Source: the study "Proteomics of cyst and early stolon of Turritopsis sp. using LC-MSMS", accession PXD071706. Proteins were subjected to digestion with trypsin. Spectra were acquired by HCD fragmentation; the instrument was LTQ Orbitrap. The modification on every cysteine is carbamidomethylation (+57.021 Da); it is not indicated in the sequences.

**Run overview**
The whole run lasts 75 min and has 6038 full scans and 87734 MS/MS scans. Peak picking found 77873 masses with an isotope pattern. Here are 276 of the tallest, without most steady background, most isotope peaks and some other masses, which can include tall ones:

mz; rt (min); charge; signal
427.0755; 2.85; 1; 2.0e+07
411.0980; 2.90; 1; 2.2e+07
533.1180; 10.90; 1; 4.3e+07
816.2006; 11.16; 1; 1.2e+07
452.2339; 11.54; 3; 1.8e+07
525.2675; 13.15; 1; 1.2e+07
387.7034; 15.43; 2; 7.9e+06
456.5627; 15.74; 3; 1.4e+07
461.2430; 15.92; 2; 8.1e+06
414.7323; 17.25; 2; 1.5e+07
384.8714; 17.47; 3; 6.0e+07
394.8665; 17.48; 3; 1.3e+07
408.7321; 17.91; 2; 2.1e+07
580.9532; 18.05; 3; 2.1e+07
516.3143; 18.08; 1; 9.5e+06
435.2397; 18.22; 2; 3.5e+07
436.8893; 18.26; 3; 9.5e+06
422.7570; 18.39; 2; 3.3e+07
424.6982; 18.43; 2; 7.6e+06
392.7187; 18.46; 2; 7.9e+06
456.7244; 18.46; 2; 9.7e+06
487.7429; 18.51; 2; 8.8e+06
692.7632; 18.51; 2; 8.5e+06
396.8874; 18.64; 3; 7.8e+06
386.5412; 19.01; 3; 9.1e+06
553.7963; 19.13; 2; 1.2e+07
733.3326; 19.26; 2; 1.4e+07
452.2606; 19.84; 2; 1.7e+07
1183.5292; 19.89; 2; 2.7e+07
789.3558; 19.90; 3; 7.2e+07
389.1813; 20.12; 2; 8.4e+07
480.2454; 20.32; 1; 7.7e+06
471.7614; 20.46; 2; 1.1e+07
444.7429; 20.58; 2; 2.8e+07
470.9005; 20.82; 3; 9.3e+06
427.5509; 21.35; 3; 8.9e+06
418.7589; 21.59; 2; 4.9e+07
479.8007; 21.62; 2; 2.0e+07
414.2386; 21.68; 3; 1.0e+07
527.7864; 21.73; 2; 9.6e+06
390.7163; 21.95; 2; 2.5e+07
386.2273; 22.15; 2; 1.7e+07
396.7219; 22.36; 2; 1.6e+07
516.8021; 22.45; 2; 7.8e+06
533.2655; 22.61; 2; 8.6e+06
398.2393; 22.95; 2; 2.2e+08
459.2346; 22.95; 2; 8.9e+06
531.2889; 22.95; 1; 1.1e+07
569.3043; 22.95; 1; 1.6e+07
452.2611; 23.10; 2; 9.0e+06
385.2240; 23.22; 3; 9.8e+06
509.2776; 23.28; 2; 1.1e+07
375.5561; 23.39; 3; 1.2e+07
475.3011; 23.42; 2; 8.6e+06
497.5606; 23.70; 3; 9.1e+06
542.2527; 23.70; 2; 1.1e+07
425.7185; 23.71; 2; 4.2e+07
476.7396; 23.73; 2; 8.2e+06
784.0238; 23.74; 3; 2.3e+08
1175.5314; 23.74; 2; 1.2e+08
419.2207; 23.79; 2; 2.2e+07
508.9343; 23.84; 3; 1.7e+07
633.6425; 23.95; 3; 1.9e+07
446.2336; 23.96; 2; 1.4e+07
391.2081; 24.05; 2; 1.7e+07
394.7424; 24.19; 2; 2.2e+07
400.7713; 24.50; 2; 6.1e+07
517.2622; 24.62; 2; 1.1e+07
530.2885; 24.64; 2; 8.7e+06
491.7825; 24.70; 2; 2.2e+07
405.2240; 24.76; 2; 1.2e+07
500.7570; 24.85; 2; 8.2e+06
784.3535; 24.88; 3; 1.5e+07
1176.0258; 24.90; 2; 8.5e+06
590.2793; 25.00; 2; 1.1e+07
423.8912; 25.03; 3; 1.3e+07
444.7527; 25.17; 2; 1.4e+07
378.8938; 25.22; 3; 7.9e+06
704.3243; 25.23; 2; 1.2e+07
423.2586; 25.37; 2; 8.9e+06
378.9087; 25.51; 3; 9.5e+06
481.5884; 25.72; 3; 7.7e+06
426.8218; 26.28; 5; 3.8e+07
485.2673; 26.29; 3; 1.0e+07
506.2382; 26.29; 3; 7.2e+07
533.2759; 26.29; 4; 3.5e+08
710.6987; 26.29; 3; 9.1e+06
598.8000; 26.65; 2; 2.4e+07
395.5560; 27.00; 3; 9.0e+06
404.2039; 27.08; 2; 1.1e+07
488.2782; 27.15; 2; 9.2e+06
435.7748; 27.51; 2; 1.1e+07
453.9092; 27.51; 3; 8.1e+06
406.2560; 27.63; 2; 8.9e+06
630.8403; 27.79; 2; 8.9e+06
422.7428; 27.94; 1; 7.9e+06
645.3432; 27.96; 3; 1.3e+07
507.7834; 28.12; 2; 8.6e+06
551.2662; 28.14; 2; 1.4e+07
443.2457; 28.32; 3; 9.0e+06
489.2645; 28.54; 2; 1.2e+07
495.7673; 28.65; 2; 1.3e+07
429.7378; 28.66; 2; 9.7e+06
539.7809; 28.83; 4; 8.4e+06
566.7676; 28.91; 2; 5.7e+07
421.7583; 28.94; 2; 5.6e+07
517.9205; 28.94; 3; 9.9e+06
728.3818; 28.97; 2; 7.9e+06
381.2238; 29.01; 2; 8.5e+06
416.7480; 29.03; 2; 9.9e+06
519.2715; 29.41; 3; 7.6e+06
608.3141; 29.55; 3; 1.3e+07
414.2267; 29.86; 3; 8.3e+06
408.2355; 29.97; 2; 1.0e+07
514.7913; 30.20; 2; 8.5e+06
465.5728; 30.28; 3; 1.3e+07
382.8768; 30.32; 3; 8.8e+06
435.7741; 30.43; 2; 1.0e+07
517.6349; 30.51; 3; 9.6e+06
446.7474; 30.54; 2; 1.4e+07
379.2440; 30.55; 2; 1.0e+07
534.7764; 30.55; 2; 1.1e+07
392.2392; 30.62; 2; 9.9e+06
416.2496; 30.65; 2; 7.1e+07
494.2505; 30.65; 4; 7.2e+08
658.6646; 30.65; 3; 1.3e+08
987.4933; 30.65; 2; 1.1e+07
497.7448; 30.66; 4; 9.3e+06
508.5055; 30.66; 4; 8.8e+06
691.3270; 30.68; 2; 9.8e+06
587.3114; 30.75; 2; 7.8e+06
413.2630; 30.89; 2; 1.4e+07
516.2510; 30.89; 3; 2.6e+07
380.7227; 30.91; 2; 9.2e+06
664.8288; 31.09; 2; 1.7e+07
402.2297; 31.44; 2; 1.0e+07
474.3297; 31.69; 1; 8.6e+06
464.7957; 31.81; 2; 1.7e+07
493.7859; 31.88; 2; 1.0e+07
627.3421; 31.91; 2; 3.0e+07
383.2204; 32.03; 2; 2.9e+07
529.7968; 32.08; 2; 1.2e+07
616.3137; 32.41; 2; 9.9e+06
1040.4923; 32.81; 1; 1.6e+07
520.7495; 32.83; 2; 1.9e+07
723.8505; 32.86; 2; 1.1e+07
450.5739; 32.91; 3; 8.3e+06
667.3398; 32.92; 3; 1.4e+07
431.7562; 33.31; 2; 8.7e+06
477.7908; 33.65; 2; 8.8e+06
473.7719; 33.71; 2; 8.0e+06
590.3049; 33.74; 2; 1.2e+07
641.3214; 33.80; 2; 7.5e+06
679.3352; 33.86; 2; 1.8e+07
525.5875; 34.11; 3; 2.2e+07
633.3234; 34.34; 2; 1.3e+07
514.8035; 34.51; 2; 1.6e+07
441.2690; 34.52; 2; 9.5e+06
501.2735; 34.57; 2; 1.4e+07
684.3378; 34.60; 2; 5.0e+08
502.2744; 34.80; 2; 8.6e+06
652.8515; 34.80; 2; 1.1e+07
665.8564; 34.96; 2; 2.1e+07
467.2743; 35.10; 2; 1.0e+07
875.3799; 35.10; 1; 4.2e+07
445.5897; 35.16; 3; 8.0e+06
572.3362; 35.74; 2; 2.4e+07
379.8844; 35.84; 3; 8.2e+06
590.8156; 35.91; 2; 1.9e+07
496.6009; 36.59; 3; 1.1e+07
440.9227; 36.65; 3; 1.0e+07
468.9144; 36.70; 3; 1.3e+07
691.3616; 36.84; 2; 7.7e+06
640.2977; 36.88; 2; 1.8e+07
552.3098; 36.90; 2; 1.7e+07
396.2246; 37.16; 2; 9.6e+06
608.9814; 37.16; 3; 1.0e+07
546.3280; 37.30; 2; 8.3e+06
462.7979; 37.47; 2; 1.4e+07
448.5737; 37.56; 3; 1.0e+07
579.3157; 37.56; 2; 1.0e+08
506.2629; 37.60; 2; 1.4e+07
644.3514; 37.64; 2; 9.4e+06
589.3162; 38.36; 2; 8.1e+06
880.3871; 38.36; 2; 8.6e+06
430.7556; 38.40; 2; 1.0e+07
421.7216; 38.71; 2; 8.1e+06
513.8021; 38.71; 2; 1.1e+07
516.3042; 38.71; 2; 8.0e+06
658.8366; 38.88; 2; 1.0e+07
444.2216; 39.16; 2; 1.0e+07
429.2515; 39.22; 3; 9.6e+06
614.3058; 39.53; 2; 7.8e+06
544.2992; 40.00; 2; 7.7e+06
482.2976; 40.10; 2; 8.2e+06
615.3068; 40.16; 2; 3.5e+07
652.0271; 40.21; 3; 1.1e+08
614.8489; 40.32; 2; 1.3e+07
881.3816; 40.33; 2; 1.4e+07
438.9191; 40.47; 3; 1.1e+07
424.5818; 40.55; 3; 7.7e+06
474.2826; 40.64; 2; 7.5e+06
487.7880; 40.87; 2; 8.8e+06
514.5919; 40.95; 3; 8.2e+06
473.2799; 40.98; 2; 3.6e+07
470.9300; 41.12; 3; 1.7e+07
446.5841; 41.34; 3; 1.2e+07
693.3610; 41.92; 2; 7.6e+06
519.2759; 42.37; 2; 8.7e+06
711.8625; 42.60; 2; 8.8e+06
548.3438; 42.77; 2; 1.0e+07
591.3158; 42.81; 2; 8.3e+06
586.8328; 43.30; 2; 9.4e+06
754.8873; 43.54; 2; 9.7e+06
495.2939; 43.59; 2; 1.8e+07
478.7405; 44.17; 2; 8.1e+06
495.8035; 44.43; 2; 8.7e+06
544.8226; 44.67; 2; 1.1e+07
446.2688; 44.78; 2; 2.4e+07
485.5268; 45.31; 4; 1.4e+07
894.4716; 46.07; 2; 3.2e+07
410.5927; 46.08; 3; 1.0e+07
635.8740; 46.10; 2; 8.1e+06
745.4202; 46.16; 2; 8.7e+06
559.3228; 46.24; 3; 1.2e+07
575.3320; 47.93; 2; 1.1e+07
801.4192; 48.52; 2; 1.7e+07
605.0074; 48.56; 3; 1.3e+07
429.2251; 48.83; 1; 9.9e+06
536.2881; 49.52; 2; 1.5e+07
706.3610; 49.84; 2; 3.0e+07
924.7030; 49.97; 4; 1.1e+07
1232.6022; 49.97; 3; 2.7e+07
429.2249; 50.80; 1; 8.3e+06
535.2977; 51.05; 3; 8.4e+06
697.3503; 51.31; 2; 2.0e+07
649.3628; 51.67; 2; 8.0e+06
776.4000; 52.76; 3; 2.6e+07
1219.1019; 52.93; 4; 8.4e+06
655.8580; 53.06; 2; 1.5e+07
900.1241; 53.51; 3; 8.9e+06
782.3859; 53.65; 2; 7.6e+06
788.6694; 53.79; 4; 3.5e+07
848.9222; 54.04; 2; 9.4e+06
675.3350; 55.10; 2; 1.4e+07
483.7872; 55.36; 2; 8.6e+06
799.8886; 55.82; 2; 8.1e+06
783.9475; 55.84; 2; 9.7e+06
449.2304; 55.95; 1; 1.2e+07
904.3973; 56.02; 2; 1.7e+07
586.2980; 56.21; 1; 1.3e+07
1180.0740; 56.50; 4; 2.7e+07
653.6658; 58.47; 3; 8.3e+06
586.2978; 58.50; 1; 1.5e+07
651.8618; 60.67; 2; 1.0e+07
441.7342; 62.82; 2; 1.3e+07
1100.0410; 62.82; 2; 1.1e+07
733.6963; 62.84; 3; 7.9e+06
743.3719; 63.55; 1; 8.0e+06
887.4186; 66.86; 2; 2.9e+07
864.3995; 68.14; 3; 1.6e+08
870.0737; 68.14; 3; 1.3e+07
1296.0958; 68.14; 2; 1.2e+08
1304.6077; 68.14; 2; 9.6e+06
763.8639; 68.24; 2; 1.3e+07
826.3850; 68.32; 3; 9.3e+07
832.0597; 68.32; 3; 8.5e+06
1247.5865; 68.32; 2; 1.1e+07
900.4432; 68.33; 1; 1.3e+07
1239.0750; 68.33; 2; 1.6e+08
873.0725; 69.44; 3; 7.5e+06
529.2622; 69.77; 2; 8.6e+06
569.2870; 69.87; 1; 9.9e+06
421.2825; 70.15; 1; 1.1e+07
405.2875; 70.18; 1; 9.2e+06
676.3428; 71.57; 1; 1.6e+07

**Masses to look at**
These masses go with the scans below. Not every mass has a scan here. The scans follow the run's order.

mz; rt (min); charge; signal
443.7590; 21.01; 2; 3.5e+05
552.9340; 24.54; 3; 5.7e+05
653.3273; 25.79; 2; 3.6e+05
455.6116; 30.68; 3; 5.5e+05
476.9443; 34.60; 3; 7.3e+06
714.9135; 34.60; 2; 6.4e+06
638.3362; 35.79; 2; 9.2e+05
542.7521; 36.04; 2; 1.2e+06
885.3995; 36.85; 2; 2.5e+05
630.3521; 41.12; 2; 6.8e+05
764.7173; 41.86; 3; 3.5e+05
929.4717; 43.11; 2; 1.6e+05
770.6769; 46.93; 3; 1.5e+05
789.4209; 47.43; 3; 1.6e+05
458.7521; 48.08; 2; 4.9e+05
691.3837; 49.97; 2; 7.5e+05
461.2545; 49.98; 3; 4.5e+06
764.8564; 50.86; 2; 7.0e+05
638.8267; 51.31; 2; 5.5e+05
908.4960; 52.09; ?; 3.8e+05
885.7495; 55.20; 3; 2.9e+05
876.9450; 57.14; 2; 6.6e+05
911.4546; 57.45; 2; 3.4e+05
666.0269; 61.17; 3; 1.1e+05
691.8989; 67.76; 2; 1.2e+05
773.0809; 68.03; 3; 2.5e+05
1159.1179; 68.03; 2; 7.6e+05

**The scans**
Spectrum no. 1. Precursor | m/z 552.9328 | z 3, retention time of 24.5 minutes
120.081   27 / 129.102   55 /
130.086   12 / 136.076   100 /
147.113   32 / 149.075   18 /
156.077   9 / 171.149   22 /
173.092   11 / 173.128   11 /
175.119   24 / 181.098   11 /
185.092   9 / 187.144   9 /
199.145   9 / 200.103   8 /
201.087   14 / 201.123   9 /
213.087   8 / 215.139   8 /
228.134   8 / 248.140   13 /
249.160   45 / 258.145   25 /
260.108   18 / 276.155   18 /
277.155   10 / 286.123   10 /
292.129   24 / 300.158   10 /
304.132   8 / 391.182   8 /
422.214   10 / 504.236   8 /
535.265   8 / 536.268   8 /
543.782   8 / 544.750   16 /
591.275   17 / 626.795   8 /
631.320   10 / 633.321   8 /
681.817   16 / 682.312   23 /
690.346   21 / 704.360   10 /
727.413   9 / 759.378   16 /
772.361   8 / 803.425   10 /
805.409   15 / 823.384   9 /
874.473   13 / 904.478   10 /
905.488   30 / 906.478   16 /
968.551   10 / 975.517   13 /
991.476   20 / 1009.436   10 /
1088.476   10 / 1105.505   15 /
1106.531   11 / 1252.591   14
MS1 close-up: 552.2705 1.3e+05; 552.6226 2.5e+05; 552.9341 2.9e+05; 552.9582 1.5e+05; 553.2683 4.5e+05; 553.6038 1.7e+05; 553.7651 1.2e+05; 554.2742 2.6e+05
Match: IYQFNGETANKDEK
Reliability: 99%
Ion assignments: 120.08 = immonium F; 129.10 = y1-H2O; 130.09 = y1-NH3; 136.08 = immonium Y; 147.11 = y1; 173.09 = internal TA; 249.16 = a2; 258.15 = y2-H2O; 276.16 = y2; 277.16 = b2; 292.13 = internal YQ; 391.18 = y3; 535.27 = b4-NH3; 544.75 = y10-NH3 2+; 626.80 = y11 2+; 633.32 = y5; 681.82 = y12-H2O 2+; 682.31 = b12-H2O 2+; 704.36 = y6; 772.36 = y13 2+; 805.41 = y7; 991.48 = y9; 1088.48 = y10-NH3; 1105.51 = y10; 1252.59 = y11

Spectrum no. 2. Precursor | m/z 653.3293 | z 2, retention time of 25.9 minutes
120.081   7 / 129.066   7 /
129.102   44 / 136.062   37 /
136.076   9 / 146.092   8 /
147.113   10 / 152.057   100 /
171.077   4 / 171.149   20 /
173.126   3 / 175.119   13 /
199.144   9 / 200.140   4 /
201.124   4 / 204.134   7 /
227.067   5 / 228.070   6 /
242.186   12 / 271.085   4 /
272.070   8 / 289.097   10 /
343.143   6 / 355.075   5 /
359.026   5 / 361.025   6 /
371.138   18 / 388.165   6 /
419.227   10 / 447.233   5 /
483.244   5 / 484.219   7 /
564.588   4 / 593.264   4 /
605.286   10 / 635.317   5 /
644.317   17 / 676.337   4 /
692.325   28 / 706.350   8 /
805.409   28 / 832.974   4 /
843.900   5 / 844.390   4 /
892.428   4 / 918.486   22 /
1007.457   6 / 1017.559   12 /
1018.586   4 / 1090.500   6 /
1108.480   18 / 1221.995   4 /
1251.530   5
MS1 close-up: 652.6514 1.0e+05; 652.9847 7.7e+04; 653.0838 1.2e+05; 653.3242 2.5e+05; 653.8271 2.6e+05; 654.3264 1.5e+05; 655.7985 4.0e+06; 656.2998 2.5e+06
Match: QCVIISGESGAGK
Reliability: 99%
Ion assignments: 129.10 = y1-H2O; 147.11 = y1; 204.13 = y2; 271.09 = b2-H2O; 272.07 = b2-NH3; 289.10 = b2; 371.14 = b3-NH3; 388.17 = b3; 419.23 = y5; 483.24 = b4-H2O; 484.22 = b4-NH3; 605.29 = y7; 644.32 = precursor-H2O 2+; 692.33 = y8; 805.41 = y9; 918.49 = y10; 1017.56 = y11

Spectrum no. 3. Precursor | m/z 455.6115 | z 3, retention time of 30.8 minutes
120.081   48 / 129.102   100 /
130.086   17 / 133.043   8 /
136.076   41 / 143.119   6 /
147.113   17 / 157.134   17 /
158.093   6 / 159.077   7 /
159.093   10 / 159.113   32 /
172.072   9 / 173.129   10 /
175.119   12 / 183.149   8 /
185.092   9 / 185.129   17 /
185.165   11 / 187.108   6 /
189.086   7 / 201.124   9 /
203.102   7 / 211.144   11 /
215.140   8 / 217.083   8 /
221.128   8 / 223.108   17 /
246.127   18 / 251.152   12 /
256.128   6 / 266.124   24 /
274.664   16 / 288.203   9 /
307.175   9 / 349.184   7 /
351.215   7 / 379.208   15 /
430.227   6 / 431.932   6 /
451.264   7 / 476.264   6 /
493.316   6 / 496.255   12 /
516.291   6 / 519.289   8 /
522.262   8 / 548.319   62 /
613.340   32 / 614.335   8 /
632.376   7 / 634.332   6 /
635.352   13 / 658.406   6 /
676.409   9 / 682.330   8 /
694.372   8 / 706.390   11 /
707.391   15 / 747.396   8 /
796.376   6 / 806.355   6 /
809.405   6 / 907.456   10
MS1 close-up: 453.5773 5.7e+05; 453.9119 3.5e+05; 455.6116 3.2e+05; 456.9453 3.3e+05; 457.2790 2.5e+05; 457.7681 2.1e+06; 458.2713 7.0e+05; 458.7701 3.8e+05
Match: AGHLPLVKPYLR with an M+1 precursor
Reliability: 99%
Ion assignments: 136.08 = immonium Y; 158.09 = y1-NH3; 175.12 = y1; 266.12 = b3; 274.66 = y4 2+; 288.20 = y2; 351.22 = a4; 379.21 = b4; 451.26 = y3; 476.26 = b5; 493.32 = y8 2+; 548.32 = y4; 676.41 = y5

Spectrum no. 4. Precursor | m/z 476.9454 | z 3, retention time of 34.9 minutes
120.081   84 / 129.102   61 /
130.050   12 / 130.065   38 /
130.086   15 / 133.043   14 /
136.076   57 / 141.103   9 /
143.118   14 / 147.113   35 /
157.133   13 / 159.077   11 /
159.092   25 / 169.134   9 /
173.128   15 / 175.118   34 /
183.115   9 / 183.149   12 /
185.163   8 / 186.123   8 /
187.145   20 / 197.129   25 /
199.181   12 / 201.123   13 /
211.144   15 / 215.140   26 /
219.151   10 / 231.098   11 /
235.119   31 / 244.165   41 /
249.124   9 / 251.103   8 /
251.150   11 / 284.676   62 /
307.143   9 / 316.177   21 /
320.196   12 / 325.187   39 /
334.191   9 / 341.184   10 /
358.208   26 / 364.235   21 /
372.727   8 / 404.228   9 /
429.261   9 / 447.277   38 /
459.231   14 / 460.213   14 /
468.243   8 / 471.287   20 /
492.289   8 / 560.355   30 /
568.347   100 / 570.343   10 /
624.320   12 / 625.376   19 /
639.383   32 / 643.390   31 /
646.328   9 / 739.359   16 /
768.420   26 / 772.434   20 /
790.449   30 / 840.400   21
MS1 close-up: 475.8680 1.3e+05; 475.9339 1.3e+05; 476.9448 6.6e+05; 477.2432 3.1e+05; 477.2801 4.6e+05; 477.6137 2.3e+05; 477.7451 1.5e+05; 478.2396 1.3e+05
Match: HPVLLTEAPLNPK
Reliability: 99%
Ion assignments: 129.10 = y1-H2O; 130.09 = y1-NH3; 147.11 = y1; 169.13 = internal PV-CO; 183.15 = internal PL-CO; 187.15 = internal LT-CO; 197.13 = internal PV; 211.14 = internal PL; 215.14 = internal LT; 231.10 = internal TE; 235.12 = b2; 244.17 = y2; 284.68 = y5 2+; 316.18 = b3-H2O; 320.20 = y6 2+; 325.19 = internal PLN; 334.19 = b3; 341.18 = y3-NH3; 358.21 = y3; 429.26 = b4-H2O; 447.28 = b4; 471.29 = y4; 560.36 = b5; 568.35 = y5; 639.38 = y6; 643.39 = b6-H2O; 768.42 = y7; 772.43 = b7-H2O; 790.45 = b7

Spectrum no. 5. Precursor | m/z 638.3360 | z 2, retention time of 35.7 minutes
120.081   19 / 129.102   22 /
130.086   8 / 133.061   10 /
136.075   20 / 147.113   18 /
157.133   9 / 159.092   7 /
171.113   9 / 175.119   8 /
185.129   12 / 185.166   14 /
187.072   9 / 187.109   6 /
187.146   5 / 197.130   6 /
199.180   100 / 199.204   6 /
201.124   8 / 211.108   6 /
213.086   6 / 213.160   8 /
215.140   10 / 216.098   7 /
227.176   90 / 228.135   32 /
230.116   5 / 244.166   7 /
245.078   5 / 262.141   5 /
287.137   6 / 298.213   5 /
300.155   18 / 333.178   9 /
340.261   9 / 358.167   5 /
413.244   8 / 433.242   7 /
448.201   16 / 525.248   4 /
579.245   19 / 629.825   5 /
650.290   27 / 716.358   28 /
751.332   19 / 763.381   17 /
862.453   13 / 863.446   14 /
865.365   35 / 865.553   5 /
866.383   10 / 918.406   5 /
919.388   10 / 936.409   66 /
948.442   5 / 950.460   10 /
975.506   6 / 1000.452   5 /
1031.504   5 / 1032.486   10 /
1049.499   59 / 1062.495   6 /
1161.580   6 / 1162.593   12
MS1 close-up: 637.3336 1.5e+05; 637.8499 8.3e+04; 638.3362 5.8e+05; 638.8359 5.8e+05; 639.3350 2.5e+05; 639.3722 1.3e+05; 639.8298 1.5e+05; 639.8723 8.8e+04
Match: ILIANTAMDADK
Reliability: 99%
Ion assignments: 129.10 = y1-H2O; 130.09 = y1-NH3; 147.11 = y1; 157.13 = internal IA-CO; 185.13 = internal IA; 187.07 = internal DA; 199.18 = a2; 216.10 = internal NT; 227.18 = b2; 262.14 = y2; 287.14 = internal ANT; 298.21 = internal LIA; 333.18 = y3; 340.26 = b3; 448.20 = y4; 525.25 = y10 2+; 579.25 = y5; 629.83 = precursor-NH3 2+; 650.29 = y6; 751.33 = y7; 865.37 = y8; 918.41 = y9-H2O; 919.39 = y9-NH3; 936.41 = y9; 1032.49 = y10-NH3; 1049.50 = y10; 1162.59 = y11

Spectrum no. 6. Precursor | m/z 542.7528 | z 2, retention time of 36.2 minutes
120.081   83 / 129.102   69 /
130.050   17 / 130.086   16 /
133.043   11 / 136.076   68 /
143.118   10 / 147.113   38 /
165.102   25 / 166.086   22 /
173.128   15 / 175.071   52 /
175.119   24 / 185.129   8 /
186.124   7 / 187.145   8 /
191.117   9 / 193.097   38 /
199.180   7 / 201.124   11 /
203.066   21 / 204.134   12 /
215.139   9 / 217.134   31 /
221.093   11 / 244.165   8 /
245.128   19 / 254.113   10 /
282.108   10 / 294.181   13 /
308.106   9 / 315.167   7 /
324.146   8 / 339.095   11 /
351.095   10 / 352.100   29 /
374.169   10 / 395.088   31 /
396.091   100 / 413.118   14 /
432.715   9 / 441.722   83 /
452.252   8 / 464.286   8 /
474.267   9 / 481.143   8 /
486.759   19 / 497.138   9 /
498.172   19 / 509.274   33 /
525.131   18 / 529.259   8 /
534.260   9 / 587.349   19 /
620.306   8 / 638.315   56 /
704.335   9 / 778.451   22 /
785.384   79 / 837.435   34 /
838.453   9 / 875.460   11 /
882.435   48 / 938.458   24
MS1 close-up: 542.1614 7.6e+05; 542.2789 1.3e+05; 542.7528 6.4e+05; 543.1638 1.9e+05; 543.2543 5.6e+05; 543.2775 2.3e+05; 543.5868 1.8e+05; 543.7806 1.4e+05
Match: DSPFEGGTFK
Reliability: 99%
Ion assignments: 120.08 = immonium F; 129.10 = y1-H2O; 130.09 = y1-NH3; 147.11 = y1; 175.07 = a2; 203.07 = b2; 282.11 = b3-H2O; 294.18 = y2; 374.17 = internal PFE; 432.72 = y8-H2O 2+; 441.72 = y8 2+; 452.25 = y4; 509.27 = y5; 620.31 = y6-H2O; 638.32 = y6; 785.38 = y7; 882.44 = y8

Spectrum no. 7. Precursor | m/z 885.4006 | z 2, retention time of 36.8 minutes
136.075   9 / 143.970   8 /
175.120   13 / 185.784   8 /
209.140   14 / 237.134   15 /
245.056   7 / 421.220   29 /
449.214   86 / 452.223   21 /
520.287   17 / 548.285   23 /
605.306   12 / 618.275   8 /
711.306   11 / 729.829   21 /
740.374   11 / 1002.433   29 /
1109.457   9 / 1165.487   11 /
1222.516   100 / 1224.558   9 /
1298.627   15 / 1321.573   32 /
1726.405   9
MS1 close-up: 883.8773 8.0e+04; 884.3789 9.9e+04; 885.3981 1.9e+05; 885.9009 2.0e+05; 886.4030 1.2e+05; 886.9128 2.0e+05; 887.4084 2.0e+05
Match: (-17.03)-QTVHVGYGYASGDNYR
Reliability: 99%
Ion assignments: 136.08 = immonium Y; 175.12 = y1; 209.14 = internal VH-CO; 237.13 = internal VH; 421.22 = a4; 449.21 = b4; 452.22 = y3; 520.29 = a5; 548.29 = b5; 605.31 = b6; 711.31 = y6; 729.83 = y13 2+; 1002.43 = y9; 1165.49 = y10; 1222.52 = y11; 1321.57 = y12

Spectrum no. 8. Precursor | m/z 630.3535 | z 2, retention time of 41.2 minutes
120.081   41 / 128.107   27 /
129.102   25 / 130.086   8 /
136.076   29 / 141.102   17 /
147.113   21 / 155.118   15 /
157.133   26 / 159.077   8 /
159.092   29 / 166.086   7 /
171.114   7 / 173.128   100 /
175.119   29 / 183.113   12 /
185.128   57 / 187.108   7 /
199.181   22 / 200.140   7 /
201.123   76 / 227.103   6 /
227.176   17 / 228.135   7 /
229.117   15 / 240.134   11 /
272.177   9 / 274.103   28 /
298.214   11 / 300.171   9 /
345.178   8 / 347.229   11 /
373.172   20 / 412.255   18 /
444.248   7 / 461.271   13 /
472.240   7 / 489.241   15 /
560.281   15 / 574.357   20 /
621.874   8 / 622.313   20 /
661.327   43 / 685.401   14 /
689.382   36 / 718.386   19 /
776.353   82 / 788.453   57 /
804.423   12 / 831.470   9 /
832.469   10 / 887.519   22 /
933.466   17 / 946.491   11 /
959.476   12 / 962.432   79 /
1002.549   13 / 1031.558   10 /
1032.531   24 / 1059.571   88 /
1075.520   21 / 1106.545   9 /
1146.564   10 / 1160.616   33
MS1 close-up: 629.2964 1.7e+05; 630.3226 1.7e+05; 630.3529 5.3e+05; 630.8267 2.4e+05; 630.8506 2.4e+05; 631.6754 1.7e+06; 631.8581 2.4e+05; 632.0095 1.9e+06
Match: none found

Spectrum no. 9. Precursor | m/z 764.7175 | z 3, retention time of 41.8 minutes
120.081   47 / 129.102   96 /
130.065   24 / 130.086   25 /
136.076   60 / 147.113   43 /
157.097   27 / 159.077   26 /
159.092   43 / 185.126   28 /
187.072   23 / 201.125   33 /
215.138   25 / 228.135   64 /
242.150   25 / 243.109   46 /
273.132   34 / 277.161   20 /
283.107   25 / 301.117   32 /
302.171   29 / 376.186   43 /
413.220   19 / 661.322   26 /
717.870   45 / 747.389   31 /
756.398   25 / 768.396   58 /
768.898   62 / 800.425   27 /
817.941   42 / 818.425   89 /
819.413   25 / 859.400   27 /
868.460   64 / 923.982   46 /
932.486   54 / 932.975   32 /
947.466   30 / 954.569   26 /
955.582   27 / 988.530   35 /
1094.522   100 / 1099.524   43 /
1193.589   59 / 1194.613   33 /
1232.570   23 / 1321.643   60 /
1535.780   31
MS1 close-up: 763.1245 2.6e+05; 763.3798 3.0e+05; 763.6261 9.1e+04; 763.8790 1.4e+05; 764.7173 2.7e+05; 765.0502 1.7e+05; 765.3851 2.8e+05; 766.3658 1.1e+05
Match: ADNQQTVTIQVFEGERPMTK
Reliability: 99%
Ion assignments: 120.08 = immonium F; 129.10 = y1-H2O; 130.09 = y1-NH3; 147.11 = y1; 159.08 = a2; 187.07 = b2; 201.13 = internal TV; 215.14 = internal TI; 228.14 = internal QV; 242.15 = internal IQ; 243.11 = internal NQ; 283.11 = b3-H2O; 301.12 = b3; 302.17 = internal TVT; 376.19 = internal VFE; 661.32 = y11 2+; 717.87 = y12 2+; 768.40 = y13 2+; 768.90 = y13 2+ M+1; 817.94 = y14 2+; 818.43 = y7; 868.46 = y15 2+; 923.98 = y16-NH3 2+; 932.49 = y16 2+; 947.47 = y8; 1094.52 = y9; 1099.52 = b10; 1193.59 = y10; 1321.64 = y11; 1535.78 = y13

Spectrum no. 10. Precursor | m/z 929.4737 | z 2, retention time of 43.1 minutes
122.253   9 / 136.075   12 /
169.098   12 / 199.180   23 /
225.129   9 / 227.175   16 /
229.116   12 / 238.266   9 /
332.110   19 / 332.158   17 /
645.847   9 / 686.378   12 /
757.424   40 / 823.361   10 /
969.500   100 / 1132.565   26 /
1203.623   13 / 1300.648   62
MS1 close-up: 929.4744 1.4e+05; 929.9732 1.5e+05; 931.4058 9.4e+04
Match: LLSEDPAYPDAPTEAIR
Reliability: 90%
Ion assignments: 136.08 = immonium Y; 169.10 = internal PA; 199.18 = a2; 227.18 = b2; 332.11 = internal SED; 686.38 = y6; 757.42 = y7; 969.50 = y9; 1132.57 = y10; 1203.62 = y11; 1300.65 = y12

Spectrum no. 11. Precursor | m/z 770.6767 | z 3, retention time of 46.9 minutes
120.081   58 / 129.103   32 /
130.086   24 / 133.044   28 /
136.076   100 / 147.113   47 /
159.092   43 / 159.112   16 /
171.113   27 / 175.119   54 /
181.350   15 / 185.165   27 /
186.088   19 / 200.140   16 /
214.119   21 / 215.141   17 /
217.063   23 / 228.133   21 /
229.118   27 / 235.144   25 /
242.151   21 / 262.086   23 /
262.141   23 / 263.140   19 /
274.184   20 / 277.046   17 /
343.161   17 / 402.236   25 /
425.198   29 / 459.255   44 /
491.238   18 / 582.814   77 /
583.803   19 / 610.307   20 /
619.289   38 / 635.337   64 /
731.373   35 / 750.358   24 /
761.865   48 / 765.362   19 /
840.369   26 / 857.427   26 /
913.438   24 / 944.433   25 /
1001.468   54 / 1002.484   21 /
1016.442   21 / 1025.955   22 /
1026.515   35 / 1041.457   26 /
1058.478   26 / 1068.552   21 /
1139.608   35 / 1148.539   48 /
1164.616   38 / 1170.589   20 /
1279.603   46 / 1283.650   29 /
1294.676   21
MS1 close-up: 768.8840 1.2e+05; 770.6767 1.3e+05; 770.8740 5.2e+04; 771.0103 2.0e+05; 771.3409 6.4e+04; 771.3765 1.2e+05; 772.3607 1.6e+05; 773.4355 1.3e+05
Match: M(+15.99)NGDSPYHIMFGPDICGPGTK
Reliability: 98%
Ion assignments: 120.08 = immonium F; 129.10 = y1-H2O; 130.09 = y1-NH3; 133.04 = immonium C(cam); 136.08 = immonium Y; 147.11 = y1; 262.09 = b2; 402.24 = y4; 459.26 = y5; 619.29 = y6; 765.36 = y14 2+; 1001.47 = y10; 1016.44 = y19-NH3 2+; 1148.54 = y11; 1279.60 = y12

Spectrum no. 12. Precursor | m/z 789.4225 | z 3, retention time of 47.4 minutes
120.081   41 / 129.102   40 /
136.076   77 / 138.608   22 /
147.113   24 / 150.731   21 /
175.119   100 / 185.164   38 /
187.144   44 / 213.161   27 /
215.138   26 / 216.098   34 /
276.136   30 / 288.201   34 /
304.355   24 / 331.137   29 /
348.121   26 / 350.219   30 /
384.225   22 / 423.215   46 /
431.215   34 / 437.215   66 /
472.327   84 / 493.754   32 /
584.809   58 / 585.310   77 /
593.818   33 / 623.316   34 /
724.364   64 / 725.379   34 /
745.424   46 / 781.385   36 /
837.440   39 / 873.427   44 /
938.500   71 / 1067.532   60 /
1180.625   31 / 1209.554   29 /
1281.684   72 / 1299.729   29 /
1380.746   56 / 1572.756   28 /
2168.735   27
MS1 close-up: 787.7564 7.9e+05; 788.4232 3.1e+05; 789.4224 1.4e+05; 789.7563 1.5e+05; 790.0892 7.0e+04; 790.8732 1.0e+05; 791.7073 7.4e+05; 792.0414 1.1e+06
Match: VLHEAEGHIVTLETLTGEVYR
Reliability: 99%
Ion assignments: 136.08 = immonium Y; 175.12 = y1; 185.16 = a2; 187.14 = internal TL-CO; 213.16 = b2; 215.14 = internal TL; 350.22 = b3; 437.22 = b8 2+; 493.75 = b9 2+; 584.81 = b11-H2O 2+; 585.31 = b11-H2O 2+ M+1; 593.82 = b11 2+; 623.32 = y5; 724.36 = y6; 837.44 = y7; 873.43 = b8; 938.50 = y8; 1067.53 = y9; 1180.63 = y10; 1281.68 = y11; 1299.73 = b12; 1380.75 = y12

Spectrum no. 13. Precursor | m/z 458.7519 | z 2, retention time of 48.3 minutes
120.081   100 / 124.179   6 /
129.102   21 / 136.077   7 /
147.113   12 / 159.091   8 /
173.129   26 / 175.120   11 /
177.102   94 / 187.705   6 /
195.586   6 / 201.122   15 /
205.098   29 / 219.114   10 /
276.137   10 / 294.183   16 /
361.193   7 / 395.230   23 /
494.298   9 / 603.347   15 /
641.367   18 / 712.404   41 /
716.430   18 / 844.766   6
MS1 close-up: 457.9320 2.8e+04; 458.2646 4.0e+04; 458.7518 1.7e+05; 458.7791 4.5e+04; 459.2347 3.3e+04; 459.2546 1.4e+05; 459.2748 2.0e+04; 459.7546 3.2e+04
Match: GFAFVTFK
Reliability: 95%
Ion assignments: 120.08 = immonium F; 129.10 = y1-H2O; 147.11 = y1; 173.13 = internal VT-CO; 177.10 = a2; 201.12 = internal VT; 205.10 = b2; 219.11 = internal FA; 276.14 = b3; 294.18 = y2; 395.23 = y3; 494.30 = y4; 641.37 = y5; 712.40 = y6

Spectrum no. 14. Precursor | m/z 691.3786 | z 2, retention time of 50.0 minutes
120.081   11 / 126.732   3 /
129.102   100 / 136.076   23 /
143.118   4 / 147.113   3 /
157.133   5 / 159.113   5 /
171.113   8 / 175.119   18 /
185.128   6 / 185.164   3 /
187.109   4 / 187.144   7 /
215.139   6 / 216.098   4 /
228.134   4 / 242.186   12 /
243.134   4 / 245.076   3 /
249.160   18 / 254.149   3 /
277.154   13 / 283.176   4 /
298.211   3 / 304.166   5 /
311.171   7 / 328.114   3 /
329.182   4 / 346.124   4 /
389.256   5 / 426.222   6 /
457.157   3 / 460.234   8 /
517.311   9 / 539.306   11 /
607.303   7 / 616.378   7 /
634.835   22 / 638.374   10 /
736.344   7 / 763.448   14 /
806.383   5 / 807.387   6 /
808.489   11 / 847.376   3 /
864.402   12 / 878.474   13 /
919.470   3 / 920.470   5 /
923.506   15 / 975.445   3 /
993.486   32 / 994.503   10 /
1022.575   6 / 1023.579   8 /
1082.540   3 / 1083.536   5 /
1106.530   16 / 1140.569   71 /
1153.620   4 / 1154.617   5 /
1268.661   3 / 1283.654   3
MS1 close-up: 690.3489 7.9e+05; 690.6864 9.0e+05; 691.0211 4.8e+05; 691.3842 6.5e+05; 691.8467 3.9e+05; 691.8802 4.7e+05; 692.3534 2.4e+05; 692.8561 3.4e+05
Match: IKFDDFVSAAIR
Reliability: 99%
Ion assignments: 120.08 = immonium F; 175.12 = y1; 242.19 = b2; 329.18 = internal VSAA; 389.26 = b3; 517.31 = y5; 616.38 = y6; 634.84 = y11 2+; 763.45 = y7; 878.47 = y8; 1140.57 = y10; 1268.66 = y11

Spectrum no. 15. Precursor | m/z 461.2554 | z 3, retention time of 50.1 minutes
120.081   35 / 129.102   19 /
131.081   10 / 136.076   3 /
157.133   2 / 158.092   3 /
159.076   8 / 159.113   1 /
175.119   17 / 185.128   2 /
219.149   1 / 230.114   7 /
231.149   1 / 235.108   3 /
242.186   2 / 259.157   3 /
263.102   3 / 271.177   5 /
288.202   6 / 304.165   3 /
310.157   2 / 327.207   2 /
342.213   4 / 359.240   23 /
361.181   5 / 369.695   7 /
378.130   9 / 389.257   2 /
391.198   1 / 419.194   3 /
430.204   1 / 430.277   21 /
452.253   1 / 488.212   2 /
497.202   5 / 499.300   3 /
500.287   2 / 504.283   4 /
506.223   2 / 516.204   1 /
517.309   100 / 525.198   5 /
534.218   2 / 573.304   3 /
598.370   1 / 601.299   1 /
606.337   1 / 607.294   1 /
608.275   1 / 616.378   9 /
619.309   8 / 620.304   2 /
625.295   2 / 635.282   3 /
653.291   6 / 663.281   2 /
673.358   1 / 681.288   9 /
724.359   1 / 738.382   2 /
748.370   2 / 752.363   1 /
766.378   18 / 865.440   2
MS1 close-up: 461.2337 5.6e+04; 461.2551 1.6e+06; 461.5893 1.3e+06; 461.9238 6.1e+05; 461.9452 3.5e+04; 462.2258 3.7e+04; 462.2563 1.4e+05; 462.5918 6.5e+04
The same neutral mass as scan 14, at another charge and at about the same time. The peaks in common include that scan's b2, b3, y1, y5 and y6.
Match: IKFDDFVSAAIR
Reliability: 98%
Ion assignments: 120.08 = immonium F; 131.08 = internal SA-CO; 157.13 = internal AI-CO; 158.09 = y1-NH3; 159.08 = internal SA; 175.12 = y1; 185.13 = internal AI; 230.11 = internal SAA; 235.11 = internal FD-CO; 242.19 = b2; 259.16 = y5 2+; 263.10 = internal FD; 271.18 = y2-NH3; 288.20 = y2; 310.16 = b5 2+; 342.21 = y3-NH3; 359.24 = y3; 378.13 = internal FDD; 389.26 = b3; 391.20 = internal KFD; 430.28 = y4; 499.30 = y5-H2O; 500.29 = y5-NH3; 504.28 = b4; 506.22 = internal KFDD; 517.31 = y5; 525.20 = internal FDDF; 598.37 = y6-H2O; 601.30 = b5-H2O; 616.38 = y6; 619.31 = b5; 738.38 = a6; 748.37 = b6-H2O; 766.38 = b6; 865.44 = b7

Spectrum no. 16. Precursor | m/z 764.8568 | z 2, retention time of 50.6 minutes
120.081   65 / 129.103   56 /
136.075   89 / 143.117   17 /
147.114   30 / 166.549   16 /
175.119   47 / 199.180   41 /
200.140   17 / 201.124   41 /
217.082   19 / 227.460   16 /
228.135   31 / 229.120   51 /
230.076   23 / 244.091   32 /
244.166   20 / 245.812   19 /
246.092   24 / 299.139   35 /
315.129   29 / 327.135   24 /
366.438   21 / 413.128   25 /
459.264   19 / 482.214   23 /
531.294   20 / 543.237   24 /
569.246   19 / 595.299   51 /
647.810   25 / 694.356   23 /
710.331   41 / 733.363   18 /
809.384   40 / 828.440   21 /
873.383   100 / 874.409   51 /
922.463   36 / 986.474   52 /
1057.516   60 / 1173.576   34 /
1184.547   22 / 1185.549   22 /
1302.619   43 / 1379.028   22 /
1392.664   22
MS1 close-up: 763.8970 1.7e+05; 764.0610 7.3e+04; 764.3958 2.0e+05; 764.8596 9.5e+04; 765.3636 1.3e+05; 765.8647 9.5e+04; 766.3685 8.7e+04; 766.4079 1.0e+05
Match: LDNEALYDICFR
Reliability: 50%
Other candidates: IDNEALYDICFR (50%)
Ion assignments for the first candidate: 120.08 = immonium F; 136.08 = immonium Y; 175.12 = y1; 201.12 = a2; 229.12 = b2; 230.08 = internal DN; 244.09 = internal NE; 315.13 = internal NEA; 482.21 = y3; 543.24 = b5; 595.30 = y4; 710.33 = y5; 873.38 = y6; 986.47 = y7; 1057.52 = y8

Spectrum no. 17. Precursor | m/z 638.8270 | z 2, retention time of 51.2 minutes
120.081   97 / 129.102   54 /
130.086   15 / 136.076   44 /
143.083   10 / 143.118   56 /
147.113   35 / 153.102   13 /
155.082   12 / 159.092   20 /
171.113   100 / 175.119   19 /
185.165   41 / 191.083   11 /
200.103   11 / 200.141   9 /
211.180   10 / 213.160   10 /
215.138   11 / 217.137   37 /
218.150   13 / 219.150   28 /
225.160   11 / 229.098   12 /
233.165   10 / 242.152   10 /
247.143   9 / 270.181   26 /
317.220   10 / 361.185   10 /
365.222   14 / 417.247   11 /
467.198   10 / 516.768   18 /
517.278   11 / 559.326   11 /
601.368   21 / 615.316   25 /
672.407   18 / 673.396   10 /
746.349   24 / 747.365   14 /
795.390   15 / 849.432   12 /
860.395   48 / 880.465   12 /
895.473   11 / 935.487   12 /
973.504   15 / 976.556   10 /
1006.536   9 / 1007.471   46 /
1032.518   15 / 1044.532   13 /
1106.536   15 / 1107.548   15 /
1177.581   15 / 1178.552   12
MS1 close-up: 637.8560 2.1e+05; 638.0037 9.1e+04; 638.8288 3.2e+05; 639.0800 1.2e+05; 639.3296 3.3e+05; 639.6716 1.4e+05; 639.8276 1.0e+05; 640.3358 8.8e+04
Match: VAVFNMSYFAK
Reliability: 99%
Ion assignments: 120.08 = immonium F; 129.10 = y1-H2O; 130.09 = y1-NH3; 136.08 = immonium Y; 143.12 = a2; 147.11 = y1; 153.10 = b2-H2O; 171.11 = b2; 200.14 = y2-H2O; 218.15 = y2; 219.15 = internal VF-CO; 247.14 = internal VF; 270.18 = b3; 361.19 = internal VFN; 365.22 = y3; 417.25 = b4; 615.32 = y5; 746.35 = y6; 860.40 = y7; 1007.47 = y8; 1106.54 = y9; 1107.55 = y9 M+1; 1177.58 = y10

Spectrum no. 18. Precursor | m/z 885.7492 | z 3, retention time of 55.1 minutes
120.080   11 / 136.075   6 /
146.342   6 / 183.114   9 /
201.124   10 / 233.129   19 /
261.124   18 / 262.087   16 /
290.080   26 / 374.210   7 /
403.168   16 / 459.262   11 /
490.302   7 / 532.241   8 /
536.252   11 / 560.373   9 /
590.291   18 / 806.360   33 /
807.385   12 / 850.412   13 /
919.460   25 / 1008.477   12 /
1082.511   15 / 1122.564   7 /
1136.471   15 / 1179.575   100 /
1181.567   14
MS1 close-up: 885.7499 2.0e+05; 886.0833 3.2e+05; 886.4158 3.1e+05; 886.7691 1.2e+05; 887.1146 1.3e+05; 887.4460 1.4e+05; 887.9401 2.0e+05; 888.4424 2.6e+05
Match: CELSSSQQTDINLPYLTMDASGPK
Reliability: 90%
Ion assignments: 136.08 = immonium Y; 183.11 = internal LS-H2O; 201.12 = internal LS; 233.13 = internal PY-CO; 261.12 = internal PY; 262.09 = a2; 290.08 = b2; 374.21 = internal LPY; 403.17 = b3; 459.26 = y5; 590.29 = y11 2+; 806.36 = y8; 919.46 = y9; 1082.51 = y10; 1136.47 = b10; 1179.58 = y11

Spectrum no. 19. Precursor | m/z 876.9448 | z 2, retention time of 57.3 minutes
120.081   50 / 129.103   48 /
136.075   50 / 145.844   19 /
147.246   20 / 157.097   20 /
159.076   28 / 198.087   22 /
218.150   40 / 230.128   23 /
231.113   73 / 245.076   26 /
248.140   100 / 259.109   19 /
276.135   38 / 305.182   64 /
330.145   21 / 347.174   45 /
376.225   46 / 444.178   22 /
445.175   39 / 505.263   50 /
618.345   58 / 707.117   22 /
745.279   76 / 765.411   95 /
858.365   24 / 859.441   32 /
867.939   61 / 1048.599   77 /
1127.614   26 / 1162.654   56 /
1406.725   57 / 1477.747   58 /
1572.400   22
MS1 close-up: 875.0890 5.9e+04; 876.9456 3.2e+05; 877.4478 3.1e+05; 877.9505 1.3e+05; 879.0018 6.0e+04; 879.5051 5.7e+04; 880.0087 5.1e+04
Match: QFADENGLLFLEASAK
Reliability: 99%
Ion assignments: 120.08 = immonium F; 129.10 = y1-H2O; 159.08 = internal AS; 218.15 = y2; 245.08 = internal DE; 248.14 = a2; 259.11 = b2-NH3; 276.14 = b2; 305.18 = y3; 330.15 = b3-NH3; 347.17 = b3; 376.23 = y4; 445.18 = b4-NH3; 505.26 = y5; 618.35 = y6; 745.28 = b7-NH3; 765.41 = y7; 858.37 = b8-NH3; 867.94 = precursor-H2O 2+; 1048.60 = y10; 1162.65 = y11; 1406.73 = y13; 1477.75 = y14

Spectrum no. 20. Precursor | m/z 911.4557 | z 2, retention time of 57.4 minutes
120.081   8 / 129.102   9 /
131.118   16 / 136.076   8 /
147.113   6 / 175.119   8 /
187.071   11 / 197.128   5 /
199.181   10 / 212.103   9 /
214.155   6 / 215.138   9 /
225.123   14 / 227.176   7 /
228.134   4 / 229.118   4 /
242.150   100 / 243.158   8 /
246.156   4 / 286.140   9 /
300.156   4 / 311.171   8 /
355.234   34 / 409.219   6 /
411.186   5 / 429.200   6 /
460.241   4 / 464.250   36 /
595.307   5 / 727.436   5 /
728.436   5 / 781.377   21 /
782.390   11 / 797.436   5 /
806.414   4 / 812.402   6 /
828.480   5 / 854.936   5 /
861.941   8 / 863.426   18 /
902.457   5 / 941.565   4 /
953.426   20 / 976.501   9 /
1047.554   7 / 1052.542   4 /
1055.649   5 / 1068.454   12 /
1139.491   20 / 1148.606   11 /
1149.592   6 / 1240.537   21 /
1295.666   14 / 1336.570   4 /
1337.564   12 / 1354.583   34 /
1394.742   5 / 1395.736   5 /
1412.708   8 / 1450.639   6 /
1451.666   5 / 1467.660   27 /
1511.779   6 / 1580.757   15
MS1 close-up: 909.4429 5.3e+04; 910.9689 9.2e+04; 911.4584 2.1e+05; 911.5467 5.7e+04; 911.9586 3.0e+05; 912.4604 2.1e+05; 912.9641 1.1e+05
Match: LQIINTADGDWWYAR
Reliability: 99%
Ion assignments: 136.08 = immonium Y; 175.12 = y1; 187.07 = internal AD; 199.18 = internal II-CO; 214.16 = a2; 225.12 = b2-NH3; 227.18 = internal II; 228.13 = internal IN; 242.15 = b2; 246.16 = y2; 355.23 = b3; 409.22 = y3; 781.38 = y5; 953.43 = y7; 1068.45 = y8; 1139.49 = y9; 1240.54 = y10; 1336.57 = y11-H2O; 1337.56 = y11-NH3; 1354.58 = y11; 1450.64 = y12-NH3; 1467.66 = y12; 1580.76 = y13

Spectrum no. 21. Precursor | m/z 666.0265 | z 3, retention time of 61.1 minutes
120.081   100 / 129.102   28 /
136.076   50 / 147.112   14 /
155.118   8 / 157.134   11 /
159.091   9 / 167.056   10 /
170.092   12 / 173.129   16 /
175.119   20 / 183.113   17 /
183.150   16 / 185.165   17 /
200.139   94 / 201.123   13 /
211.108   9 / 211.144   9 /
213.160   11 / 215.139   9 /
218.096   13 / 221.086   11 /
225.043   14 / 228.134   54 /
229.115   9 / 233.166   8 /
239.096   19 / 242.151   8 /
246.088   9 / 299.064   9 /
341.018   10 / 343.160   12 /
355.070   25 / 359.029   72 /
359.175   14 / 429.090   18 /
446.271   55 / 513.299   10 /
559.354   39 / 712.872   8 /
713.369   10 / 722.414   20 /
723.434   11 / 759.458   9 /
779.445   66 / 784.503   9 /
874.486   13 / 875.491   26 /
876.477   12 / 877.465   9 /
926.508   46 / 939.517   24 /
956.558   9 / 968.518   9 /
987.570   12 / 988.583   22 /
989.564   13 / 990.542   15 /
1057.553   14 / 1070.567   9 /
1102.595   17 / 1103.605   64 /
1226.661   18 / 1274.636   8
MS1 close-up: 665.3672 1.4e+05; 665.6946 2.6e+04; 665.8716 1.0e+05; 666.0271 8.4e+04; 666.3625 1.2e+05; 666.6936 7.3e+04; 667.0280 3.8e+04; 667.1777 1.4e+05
Match: VKADVPLSEMFGYIGTLR
Reliability: 99%
Ion assignments: 120.08 = immonium F; 136.08 = immonium Y; 175.12 = y1; 211.14 = b2-NH3; 446.27 = y4; 513.30 = b5; 559.35 = y5; 722.41 = y6; 723.43 = b7; 779.45 = y7; 926.51 = y8; 939.52 = b9; 1057.55 = y9; 1070.57 = b10; 1274.64 = b12
Apparently also in the isolation window: NLDLDSIIAEVK/2 at m/z 665.37, with 147.11 = y1; 228.13 = b2; 343.16 = b3; 759.46 = y7; 874.49 = y8; 987.57 = y9; 1102.60 = y10

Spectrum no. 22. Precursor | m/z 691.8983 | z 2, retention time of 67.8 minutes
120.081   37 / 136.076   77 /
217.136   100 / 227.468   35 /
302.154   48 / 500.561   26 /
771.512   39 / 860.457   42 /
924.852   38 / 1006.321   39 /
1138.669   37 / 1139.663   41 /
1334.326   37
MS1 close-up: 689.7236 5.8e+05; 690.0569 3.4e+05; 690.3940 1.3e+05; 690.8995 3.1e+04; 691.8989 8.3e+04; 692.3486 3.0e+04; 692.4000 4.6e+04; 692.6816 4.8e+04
Match: MLGYFSLIGLLR
Reliability: 90%
Ion assignments: 120.08 = immonium F; 136.08 = immonium Y; 217.14 = a2; 302.15 = b3; 771.51 = y7; 1138.67 = y10; 1139.66 = y10 M+1

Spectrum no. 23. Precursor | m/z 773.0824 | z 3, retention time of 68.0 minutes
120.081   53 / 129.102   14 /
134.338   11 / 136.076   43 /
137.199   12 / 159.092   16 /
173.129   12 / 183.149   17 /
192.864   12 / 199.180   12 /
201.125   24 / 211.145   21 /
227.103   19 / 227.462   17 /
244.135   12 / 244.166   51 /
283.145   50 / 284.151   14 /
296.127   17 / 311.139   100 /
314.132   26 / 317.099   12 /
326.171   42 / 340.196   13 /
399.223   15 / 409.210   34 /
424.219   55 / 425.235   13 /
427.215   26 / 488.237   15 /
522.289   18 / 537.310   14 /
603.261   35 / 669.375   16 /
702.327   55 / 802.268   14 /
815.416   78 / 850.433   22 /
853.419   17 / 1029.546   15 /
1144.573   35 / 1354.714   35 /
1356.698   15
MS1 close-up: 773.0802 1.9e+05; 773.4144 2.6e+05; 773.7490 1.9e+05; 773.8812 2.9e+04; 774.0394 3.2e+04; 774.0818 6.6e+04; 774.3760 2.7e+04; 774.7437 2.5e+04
Match: YFILPESLPLDTLLVDDEPK
Reliability: 99%
Ion assignments: 120.08 = immonium F; 129.10 = y1-H2O; 136.08 = immonium Y; 173.13 = internal SL-CO; 183.15 = internal LP-CO; 201.13 = internal SL; 211.15 = internal LP; 227.10 = internal PE; 244.17 = y2; 283.15 = a2; 296.13 = internal PES-H2O; 311.14 = b2; 314.13 = internal PES; 326.17 = internal PLD; 424.22 = b3; 427.22 = internal LPES; 488.24 = y4; 537.31 = b4; 603.26 = y5; 702.33 = y6; 815.42 = y7; 850.43 = b7; 1029.55 = y9; 1144.57 = y10; 1354.71 = y12

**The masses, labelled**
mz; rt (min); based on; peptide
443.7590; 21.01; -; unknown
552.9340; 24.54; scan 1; IYQFNGETANKDEK
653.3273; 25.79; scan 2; QCVIISGESGAGK
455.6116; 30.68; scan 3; AGHLPLVKPYLR with an M+1 precursor
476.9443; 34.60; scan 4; HPVLLTEAPLNPK
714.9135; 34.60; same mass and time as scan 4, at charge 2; HPVLLTEAPLNPK
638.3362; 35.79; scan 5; ILIANTAMDADK
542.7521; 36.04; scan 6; DSPFEGGTFK
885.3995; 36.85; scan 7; (-17.03)-QTVHVGYGYASGDNYR
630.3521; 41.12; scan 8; unknown
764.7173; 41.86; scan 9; ADNQQTVTIQVFEGERPMTK
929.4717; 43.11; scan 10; LLSEDPAYPDAPTEAIR
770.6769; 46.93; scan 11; M(+15.99)NGDSPYHIMFGPDICGPGTK
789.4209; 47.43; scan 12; VLHEAEGHIVTLETLTGEVYR
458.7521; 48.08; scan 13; GFAFVTFK
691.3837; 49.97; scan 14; IKFDDFVSAAIR
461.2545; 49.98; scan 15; IKFDDFVSAAIR
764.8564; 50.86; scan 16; LDNEALYDICFR (I or L uncertain)
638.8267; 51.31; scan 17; VAVFNMSYFAK
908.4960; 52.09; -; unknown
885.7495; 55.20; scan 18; CELSSSQQTDINLPYLTMDASGPK
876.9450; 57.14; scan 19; QFADENGLLFLEASAK
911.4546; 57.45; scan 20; LQIINTADGDWWYAR
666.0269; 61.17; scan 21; VKADVPLSEMFGYIGTLR
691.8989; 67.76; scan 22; MLGYFSLIGLLR
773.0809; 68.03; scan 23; YFILPESLPLDTLLVDDEPK
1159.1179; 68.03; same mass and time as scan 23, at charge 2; YFILPESLPLDTLLVDDEPK